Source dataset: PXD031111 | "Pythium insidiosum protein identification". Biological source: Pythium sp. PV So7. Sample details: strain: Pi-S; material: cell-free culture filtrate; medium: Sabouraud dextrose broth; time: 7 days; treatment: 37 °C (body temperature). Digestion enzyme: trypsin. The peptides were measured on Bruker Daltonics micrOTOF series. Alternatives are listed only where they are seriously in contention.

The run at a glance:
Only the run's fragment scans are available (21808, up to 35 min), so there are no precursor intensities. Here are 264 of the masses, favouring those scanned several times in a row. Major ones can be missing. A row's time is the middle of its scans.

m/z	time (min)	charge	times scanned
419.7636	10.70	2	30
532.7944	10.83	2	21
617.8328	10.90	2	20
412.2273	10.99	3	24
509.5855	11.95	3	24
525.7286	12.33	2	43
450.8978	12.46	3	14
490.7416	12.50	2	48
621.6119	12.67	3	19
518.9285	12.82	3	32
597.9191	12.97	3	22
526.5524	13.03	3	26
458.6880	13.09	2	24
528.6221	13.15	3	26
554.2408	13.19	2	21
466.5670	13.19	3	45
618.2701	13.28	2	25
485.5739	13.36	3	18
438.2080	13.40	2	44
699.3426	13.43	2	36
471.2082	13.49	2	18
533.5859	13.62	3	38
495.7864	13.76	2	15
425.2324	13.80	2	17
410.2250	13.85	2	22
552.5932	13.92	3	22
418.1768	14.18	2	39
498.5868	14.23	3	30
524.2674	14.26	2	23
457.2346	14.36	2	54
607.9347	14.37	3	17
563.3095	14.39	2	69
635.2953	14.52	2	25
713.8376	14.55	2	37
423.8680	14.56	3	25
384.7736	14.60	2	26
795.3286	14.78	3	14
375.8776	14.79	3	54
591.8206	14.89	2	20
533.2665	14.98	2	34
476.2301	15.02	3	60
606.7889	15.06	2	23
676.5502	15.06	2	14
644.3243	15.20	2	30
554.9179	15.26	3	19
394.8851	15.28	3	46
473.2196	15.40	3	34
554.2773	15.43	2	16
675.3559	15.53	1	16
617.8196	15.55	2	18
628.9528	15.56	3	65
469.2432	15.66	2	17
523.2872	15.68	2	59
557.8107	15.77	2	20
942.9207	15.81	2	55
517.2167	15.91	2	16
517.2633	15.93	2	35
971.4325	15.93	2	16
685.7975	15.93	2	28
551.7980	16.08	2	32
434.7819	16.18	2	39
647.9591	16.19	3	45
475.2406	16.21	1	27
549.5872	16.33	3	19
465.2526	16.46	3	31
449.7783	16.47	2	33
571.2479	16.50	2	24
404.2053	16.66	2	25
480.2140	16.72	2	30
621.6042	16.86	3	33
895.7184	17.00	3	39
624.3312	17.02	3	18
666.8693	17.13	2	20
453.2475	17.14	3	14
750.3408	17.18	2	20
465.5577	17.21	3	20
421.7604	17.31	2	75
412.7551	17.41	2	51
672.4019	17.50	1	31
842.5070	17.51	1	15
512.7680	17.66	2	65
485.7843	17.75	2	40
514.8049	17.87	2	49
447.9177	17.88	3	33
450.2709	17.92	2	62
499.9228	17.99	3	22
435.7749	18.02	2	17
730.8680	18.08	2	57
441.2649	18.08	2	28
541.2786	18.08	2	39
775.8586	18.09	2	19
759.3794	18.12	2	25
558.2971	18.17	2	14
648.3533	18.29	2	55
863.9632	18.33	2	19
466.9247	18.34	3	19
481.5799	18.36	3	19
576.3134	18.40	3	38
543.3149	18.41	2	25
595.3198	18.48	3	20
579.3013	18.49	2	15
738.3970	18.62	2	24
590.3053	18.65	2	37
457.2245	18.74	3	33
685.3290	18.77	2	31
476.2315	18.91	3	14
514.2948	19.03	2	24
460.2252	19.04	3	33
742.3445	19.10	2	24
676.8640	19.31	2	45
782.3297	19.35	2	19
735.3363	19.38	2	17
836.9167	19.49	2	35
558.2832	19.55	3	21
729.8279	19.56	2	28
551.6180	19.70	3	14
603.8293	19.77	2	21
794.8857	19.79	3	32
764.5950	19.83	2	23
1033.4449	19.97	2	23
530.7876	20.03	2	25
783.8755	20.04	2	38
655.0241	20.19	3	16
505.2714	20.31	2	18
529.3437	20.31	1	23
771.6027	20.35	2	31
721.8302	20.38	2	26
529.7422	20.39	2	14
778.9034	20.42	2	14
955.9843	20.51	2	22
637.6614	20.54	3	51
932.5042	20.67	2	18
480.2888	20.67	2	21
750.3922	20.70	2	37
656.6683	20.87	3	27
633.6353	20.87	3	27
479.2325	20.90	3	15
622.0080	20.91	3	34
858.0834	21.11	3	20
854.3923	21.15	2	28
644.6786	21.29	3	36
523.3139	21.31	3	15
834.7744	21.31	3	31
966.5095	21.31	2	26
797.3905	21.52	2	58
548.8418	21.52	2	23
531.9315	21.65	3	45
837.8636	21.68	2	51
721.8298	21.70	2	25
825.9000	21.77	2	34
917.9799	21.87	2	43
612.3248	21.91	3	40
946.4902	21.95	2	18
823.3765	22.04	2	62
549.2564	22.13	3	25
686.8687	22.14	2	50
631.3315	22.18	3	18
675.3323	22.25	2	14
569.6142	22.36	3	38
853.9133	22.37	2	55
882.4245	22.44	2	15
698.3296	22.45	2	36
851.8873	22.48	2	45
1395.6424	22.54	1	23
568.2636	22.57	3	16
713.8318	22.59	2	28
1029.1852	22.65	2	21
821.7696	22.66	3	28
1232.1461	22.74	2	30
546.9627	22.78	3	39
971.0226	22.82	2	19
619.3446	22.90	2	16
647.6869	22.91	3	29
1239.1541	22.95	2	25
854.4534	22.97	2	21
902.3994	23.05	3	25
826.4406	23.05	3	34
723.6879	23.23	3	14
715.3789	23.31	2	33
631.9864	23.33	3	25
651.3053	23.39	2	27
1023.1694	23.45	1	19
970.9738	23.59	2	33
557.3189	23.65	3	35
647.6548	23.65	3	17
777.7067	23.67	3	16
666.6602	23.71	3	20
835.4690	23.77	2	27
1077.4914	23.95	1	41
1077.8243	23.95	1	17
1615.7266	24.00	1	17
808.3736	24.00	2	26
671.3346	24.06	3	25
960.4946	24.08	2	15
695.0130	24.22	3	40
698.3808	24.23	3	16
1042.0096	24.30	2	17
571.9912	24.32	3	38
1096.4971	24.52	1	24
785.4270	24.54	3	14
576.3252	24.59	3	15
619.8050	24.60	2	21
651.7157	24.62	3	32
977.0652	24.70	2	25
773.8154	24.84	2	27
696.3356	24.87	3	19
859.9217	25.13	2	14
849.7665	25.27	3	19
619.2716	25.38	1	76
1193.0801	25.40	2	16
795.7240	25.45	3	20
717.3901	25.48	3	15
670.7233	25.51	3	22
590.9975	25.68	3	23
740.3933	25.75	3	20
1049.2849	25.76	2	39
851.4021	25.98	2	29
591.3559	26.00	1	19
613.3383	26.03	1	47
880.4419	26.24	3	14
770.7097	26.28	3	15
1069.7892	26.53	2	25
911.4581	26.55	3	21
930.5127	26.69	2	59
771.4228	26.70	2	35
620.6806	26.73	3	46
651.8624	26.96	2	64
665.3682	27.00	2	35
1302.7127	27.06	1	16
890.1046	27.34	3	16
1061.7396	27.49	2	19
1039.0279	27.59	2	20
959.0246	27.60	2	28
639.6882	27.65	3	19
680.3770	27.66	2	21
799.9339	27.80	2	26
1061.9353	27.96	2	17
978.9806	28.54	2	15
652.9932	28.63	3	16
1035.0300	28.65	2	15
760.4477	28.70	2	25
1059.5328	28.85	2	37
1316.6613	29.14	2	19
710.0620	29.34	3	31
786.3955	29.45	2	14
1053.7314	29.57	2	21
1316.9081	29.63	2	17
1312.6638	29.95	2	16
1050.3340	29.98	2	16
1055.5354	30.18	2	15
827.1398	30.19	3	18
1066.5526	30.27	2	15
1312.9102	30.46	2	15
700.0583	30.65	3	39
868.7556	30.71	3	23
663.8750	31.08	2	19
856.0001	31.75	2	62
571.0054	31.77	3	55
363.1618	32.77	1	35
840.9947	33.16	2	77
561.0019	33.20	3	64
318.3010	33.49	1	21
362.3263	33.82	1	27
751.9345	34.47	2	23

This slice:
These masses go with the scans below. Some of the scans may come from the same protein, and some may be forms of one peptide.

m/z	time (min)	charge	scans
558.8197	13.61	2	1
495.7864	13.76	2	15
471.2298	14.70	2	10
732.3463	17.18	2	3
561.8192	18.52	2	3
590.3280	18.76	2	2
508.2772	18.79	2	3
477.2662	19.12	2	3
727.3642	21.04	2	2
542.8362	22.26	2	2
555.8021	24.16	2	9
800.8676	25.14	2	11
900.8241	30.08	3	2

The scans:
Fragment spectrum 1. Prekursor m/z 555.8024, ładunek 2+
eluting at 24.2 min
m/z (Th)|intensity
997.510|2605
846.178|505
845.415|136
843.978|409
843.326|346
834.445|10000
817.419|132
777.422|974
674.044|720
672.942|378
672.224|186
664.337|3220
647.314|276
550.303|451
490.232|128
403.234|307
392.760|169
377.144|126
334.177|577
Labelled peaks:
403.234	y3
550.303	y4
664.337	y5
777.422	y6
834.445	y7
997.510	y8
334.177	b3
647.314	y5-NH3
817.419	y7-NH3
377.144	internal-NFD
490.232	internal-INFD
Interpretation: LYGINFDLR (confidence 99%)

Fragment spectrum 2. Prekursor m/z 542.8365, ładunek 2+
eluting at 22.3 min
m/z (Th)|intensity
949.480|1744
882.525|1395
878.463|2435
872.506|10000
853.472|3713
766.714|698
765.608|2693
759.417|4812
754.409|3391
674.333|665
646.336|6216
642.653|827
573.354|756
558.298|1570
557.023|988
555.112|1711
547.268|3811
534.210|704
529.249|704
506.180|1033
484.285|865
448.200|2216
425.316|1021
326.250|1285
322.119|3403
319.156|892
Labelled peaks:
319.156	y3
448.200	y4
547.268	y5
646.336	y6
759.417	y7
872.506	y8
529.249	y5-H2O
484.285	y9-H2O++
Interpretation: VILLVVEN[Deamidated]GK (confidence 95%)

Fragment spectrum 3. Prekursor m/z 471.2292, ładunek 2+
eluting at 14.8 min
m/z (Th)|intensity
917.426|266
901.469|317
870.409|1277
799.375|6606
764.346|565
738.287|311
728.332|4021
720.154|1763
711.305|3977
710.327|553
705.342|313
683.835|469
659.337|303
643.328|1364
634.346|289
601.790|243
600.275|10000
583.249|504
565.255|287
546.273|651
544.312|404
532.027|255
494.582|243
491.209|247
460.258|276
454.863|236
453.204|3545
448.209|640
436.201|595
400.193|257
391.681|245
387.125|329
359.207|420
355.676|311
Labelled peaks:
453.204	y3
600.275	y4
728.332	y5
799.375	y6
400.193	y6++
870.409	y7
583.249	y4-NH3
710.327	y5-H2O
711.305	y5-NH3
391.681	y6-NH3++
Interpretation: AAAQFYDR (confidence 99%)

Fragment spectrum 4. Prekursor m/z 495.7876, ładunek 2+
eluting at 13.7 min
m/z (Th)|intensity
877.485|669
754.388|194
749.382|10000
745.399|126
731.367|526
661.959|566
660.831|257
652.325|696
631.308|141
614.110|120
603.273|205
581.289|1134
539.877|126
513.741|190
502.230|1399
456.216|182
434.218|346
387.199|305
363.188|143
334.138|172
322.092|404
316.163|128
Labelled peaks:
363.188	y3
434.218	y4
581.289	y5
652.325	y6
749.382	y7
877.485	y8
731.367	y7-H2O
316.163	internal-PAF
334.138	internal-FAD
387.199	internal-PAFA
502.230	internal-PAFAD
603.273	internal-PAFADT
Interpretation: IKPAFADTK (confidence 99%)

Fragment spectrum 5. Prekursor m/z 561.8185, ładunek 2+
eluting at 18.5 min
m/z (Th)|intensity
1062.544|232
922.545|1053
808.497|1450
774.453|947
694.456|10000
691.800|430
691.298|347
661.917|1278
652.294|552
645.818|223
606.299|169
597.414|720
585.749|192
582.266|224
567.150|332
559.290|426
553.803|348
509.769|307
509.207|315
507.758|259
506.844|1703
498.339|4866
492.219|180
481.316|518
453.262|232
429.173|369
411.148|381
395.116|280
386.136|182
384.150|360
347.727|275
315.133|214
Labelled peaks:
498.339	y4
597.414	y5
694.456	y6
808.497	y7
922.545	y8
315.133	b3
429.173	b4
481.316	y4-NH3
453.262	y8-NH3++
509.207	b5-NH3
Interpretation: AENNPVPLIR (confidence 99%)

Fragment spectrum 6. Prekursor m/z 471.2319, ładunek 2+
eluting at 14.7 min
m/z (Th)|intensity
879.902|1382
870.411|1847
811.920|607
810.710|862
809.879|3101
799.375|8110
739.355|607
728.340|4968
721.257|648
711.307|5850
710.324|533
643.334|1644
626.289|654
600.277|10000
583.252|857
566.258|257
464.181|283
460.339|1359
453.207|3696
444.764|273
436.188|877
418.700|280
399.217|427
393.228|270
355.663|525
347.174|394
Same precursor as scan 3 and at about the same time. Recurring here: that scan's y3, y4, y5, y6 and y7.
Labelled peaks:
453.207	y3
600.277	y4
728.340	y5
799.375	y6
870.411	y7
436.188	y3-NH3
583.252	y4-NH3
710.324	y5-H2O
711.307	y5-NH3
355.663	y5-H2O++
347.174	internal-AQF
Interpretation: AAAQFYDR (confidence 99%)

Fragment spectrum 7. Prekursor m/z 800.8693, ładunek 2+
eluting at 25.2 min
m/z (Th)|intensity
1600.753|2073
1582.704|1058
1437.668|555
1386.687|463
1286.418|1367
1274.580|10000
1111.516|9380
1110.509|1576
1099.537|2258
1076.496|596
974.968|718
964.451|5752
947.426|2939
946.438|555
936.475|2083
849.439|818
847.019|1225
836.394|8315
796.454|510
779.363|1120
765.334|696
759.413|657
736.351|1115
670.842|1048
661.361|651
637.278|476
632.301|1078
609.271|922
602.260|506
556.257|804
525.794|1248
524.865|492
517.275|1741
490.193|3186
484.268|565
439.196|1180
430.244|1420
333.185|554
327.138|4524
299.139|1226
Labelled peaks:
430.244	y3
517.275	y4
632.301	y5
779.363	y6
836.394	y7
964.451	y8
1111.516	y9
556.257	y9++
1274.580	y10
1437.668	y11
327.138	b2
490.193	b3
637.278	b4
765.334	b5
946.438	y8-H2O
947.426	y8-NH3
299.139	a2
609.271	a4
439.196	internal-YFQ
602.260	internal-YYFQ
Interpretation: YYYFQGFDSPWK (confidence 99%)

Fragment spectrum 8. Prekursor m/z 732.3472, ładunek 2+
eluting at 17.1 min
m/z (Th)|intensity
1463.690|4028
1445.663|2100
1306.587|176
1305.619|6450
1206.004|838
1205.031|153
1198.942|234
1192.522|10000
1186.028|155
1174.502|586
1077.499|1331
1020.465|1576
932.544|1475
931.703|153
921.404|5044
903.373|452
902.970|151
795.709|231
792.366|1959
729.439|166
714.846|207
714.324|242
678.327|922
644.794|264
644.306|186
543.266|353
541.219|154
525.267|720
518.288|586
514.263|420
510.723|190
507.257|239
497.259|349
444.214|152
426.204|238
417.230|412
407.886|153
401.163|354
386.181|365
Labelled peaks:
518.288	y4
678.327	y5
792.366	y6
921.404	y7
1020.465	y8
1077.499	y9
1192.522	y10
1305.619	y11
444.214	b5
1174.502	y10-H2O
644.306	y11-H2O++
644.794	y11-NH3++
426.204	b5-H2O
525.267	b6-H2O
401.163	internal-N[Deamidated]GVE
Interpretation: GTIN[Deamidated]GVENC[Carbamidomethyl]TLER (confidence 99%)

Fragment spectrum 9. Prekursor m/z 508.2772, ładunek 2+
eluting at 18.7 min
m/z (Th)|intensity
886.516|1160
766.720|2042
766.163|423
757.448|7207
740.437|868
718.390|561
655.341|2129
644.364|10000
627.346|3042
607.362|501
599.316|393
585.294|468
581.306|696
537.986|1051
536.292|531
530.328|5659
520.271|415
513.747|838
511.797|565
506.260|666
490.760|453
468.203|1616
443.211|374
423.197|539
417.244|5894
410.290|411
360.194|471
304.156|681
Labelled peaks:
304.156	y2
417.244	y3
530.328	y4
644.364	y5
757.448	y6
886.516	y7
627.346	y5-NH3
740.437	y6-NH3
468.203	b4-H2O
Interpretation: EELNLIER (confidence 99%)

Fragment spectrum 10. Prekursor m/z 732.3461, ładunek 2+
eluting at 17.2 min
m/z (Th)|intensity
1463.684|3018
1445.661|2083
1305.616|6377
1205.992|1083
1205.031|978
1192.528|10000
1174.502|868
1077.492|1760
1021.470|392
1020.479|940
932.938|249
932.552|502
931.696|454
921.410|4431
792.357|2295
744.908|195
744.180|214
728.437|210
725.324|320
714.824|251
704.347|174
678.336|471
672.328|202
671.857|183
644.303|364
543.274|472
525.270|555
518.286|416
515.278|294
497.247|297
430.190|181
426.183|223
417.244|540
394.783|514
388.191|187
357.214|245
Same precursor as scan 8 and at about the same time. Shared peaks include scan 8's y4, y5, y6, y7, y8, y9, y10 and y11.
Labelled peaks:
417.244	y3
518.286	y4
678.336	y5
792.357	y6
921.410	y7
1020.479	y8
1077.492	y9
1192.528	y10
1305.616	y11
543.274	b6
672.328	b7
1174.502	y10-H2O
644.303	y11-H2O++
525.270	b6-H2O
1463.684	prec
Interpretation: GTIN[Deamidated]GVENC[Carbamidomethyl]TLER (confidence 99%)

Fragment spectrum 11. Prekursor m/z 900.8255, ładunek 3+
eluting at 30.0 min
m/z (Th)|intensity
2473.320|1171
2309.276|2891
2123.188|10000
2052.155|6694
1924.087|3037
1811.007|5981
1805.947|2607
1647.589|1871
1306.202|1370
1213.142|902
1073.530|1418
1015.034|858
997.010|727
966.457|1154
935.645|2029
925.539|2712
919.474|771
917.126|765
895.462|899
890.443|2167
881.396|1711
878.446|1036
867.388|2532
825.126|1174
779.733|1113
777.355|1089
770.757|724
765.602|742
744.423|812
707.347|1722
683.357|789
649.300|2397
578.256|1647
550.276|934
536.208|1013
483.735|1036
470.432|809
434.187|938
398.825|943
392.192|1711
Labelled peaks:
1811.007	y17
1924.087	y18
2052.155	y19
2123.188	y20
2309.276	y21
578.256	b4
649.300	b5
777.355	b6
890.443	b7
Interpretation: IDYWAQINVAE[Methyl]ILAQSAAELKPSR (confidence 15%); IDYWAQINVAEILAQSAAE[Methyl]LKPSR (confidence 15%); IDYWAQINVAEILAQSAAELK[Methyl]PSR (confidence 10%); something else (confidence 60%)
The site of the modification is ambiguous.

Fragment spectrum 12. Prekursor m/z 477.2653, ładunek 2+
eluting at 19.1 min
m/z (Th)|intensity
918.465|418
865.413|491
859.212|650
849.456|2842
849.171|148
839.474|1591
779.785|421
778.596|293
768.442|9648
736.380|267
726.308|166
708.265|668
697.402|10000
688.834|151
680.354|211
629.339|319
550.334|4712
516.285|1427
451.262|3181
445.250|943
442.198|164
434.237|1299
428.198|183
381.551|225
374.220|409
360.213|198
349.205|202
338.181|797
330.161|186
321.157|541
Labelled peaks:
338.181	y2
451.262	y3
550.334	y4
697.402	y5
349.205	y5++
768.442	y6
839.474	y7
321.157	y2-NH3
434.237	y3-NH3
Interpretation: NAAFVIYR (confidence 99%)

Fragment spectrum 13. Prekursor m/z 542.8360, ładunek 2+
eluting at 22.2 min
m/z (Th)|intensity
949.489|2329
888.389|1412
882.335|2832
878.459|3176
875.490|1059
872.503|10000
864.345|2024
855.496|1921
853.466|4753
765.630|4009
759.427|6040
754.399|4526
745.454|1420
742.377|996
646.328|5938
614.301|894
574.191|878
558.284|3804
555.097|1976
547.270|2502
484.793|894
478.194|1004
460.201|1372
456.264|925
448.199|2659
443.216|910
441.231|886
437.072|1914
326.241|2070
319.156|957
Same precursor as scan 2 and at about the same time. Shared peaks include scan 2's y3, y4, y5, y6, y7 and y8.
Labelled peaks:
319.156	y3
448.199	y4
547.270	y5
646.328	y6
759.427	y7
872.503	y8
326.241	b3
742.377	y7-NH3
855.496	y8-NH3
484.793	y9-NH3++
Interpretation: VILLVVEN[Deamidated]GK (confidence 95%)

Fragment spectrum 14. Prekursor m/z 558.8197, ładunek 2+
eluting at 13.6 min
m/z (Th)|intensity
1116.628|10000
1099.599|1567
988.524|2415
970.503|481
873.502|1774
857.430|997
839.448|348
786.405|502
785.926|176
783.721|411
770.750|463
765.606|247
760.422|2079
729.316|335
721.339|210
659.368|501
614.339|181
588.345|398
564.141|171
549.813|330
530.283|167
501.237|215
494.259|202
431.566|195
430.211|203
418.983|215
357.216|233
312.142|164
Labelled peaks: none
Interpretation: no peptide assigned

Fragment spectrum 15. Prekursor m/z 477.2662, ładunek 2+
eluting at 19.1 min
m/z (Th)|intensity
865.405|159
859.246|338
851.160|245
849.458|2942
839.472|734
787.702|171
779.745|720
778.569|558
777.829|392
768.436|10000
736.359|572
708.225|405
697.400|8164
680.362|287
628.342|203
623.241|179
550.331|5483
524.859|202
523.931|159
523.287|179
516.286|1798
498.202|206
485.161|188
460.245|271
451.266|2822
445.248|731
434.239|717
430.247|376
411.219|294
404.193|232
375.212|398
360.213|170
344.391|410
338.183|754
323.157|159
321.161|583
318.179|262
Same precursor as scan 12 and at about the same time. The peaks in common include that scan's y2, y3, y4, y5, y6 and y7.
Labelled peaks:
338.183	y2
451.266	y3
550.331	y4
697.400	y5
768.436	y6
839.472	y7
404.193	b4
434.239	y3-NH3
318.179	internal-AFV
523.287	internal-FVIY
Interpretation: NAAFVIYR (confidence 99%)

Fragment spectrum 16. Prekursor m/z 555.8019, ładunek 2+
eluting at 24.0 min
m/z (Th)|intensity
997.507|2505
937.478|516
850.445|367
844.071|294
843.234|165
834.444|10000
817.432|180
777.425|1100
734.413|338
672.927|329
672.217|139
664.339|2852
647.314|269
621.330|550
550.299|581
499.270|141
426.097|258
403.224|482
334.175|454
Same precursor as scan 1 and at about the same time. Recurring here: that scan's b3, y3, y4, y5, y6, y7 and y8.
Labelled peaks:
403.224	y3
550.299	y4
664.339	y5
777.425	y6
834.444	y7
997.507	y8
334.175	b3
647.314	y5-NH3
Interpretation: LYGINFDLR (confidence 99%)

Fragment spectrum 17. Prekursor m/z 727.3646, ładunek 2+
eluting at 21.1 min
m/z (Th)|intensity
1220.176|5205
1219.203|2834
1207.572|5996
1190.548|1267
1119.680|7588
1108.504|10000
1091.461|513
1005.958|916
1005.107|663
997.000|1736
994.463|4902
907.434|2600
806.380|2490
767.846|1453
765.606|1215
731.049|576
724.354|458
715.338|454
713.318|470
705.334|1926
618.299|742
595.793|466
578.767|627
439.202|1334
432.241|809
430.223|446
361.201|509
Labelled peaks:
618.299	y5
705.334	y6
806.380	y7
907.434	y8
994.463	y9
1108.504	y10
1207.572	y11
1190.548	y11-NH3
Interpretation: VFVNSTTSWGMPK (confidence 99%)

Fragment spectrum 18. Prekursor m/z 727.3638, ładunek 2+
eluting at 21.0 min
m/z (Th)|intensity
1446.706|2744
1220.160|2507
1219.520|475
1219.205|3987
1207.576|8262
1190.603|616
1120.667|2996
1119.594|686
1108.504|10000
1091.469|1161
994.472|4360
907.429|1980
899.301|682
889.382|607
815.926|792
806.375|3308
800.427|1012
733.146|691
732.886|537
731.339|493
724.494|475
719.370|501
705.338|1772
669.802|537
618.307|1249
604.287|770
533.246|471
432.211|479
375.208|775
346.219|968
Same precursor as scan 17 and at about the same time. Recurring here: that scan's y5, y6, y7, y8, y9, y10 and y11.
Labelled peaks:
375.208	y3
618.307	y5
705.338	y6
806.375	y7
907.429	y8
994.472	y9
1108.504	y10
1207.576	y11
604.287	y11++
346.219	b3
1091.469	y10-NH3
Interpretation: VFVNSTTSWGMPK (confidence 99%)

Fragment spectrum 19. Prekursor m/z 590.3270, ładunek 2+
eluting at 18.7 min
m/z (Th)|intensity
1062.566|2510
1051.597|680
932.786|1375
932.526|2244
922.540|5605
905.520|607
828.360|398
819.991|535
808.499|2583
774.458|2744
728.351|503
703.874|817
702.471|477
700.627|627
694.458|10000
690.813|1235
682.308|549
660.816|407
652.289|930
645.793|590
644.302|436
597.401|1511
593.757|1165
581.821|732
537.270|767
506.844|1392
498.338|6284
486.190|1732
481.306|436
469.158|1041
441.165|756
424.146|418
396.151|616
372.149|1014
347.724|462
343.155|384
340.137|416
Relative to scan 5, the neutral mass is about 57.02 Da heavier. Recurring here: scan 5's y4, y5, y6, y7 and y8. Shifted by that mass: scan 5's b3 to 372.149, b4 to 486.190.
Labelled peaks:
498.338	y4
597.401	y5
694.458	y6
808.499	y7
922.540	y8
1051.597	y9
372.149	b3
486.190	b4
682.308	b6
481.306	y4-NH3
905.520	y8-NH3
469.158	b4-NH3
Interpretation: [Carbamidomethyl]-AENNPVPLIR (confidence 80%); something else (confidence 20%)

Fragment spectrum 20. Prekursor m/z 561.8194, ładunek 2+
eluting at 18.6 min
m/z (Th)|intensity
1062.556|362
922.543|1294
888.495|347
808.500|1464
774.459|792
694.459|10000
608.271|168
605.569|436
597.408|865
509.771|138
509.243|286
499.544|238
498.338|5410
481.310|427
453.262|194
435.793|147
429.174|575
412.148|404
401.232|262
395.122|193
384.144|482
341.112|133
The same precursor as scan 5 and at about the same time. Shared peaks include that scan's b4, y4, y5, y6, y7 and y8.
Labelled peaks:
498.338	y4
597.408	y5
694.459	y6
808.500	y7
922.543	y8
429.174	b4
481.310	y4-NH3
453.262	y8-NH3++
412.148	b4-NH3
608.271	b6-NH3
Interpretation: AENNPVPLIR (confidence 99%)

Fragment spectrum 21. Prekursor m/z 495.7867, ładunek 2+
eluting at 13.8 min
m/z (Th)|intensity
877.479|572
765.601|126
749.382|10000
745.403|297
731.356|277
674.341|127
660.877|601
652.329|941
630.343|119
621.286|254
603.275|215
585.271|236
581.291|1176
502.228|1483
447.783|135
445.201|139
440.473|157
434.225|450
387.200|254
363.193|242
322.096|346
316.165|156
The same precursor as scan 4 and at about the same time. Shared peaks include that scan's y4, y5, y6, y7 and y8.
Labelled peaks:
434.225	y4
581.291	y5
652.329	y6
749.382	y7
877.479	y8
316.165	internal-PAF
387.200	internal-PAFA
502.228	internal-PAFAD
603.275	internal-PAFADT
Interpretation: IKPAFADTK (confidence 99%)

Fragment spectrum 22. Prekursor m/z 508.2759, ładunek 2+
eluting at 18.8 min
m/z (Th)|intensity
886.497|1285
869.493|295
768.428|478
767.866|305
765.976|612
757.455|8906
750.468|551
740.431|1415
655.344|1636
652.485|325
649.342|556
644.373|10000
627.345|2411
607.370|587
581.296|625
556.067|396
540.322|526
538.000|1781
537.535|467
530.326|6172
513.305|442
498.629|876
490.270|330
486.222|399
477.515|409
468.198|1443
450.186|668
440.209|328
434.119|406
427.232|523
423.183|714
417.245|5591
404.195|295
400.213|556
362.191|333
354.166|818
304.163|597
Same precursor as scan 9 and at about the same time. The peaks in common include scan 9's y2, y3, y4, y5, y6 and y7.
Labelled peaks:
304.163	y2
417.245	y3
530.326	y4
644.373	y5
757.455	y6
886.497	y7
486.222	b4
400.213	y3-NH3
513.305	y4-NH3
627.345	y5-NH3
740.431	y6-NH3
354.166	b3-H2O
581.296	b5-H2O
Interpretation: EELNLIER (confidence 99%)

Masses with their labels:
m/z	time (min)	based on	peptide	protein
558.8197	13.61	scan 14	no label	-
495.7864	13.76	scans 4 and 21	IKPAFADTK	glucan endo-1,3-beta-D-glucosidase (A0AAD5LQH1)
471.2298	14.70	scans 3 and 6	AAAQFYDR	glucan endo-1,3-beta-D-glucosidase (A0AAD5LQH1)
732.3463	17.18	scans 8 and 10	GTIN[Deamidated]GVENC[Carbamidomethyl]TLER	DUF4833 domain-containing protein (A0AAD5LNB5)
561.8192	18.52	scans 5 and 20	AENNPVPLIR	DUF4833 domain-containing protein (A0AAD5LNB5)
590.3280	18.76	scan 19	[Carbamidomethyl]-AENNPVPLIR (uncertain)	DUF4833 domain-containing protein (A0AAD5LNB5), if the peptide is right
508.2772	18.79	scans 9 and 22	EELNLIER	DUF4833 domain-containing protein (A0AAD5LNB5)
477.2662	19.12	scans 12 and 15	NAAFVIYR	DUF4833 domain-containing protein (A0AAD5LNB5)
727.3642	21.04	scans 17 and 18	VFVNSTTSWGMPK	DUF4833 domain-containing protein (A0AAD5LNB5)
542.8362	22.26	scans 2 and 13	VILLVVEN[Deamidated]GK	DUF4833 domain-containing protein (A0AAD5LNB5)
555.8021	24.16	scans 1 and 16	LYGINFDLR	glucan endo-1,3-beta-D-glucosidase (A0AAD5LQH1)
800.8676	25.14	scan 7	YYYFQGFDSPWK	glucan endo-1,3-beta-D-glucosidase (A0AAD5LQH1)
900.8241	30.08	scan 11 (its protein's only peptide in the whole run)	IDYWAQINVAE[Methyl]ILAQSAAELKPSR (only a guess)	Calcineurin-like phosphoesterase domain-containing protein (A0AAD5LSX8), if the peptide is right (rests on one peptide)

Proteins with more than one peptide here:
- Scans 1, 3, 4, 6, 7, 16 and 21: 4 peptides of glucan endo-1,3-beta-D-glucosidase (P43SY_010081, A0AAD5LQH1, Pythium insidiosum). These scans cover residues 25-33, 218-225, 294-305 and 328-336 of its 409 residues.
- Scans 2, 5, 8, 9, 10, 12, 13, 15, 17, 18, 20 and 22: 6 peptides of DUF4833 domain-containing protein (P43SY_008715, A0AAD5LNB5, Pythium insidiosum). These scans cover residues 8-17, 23-30, 70-77, 106-115 and 120-145 of its 167 residues. Scan 19 may belong here too.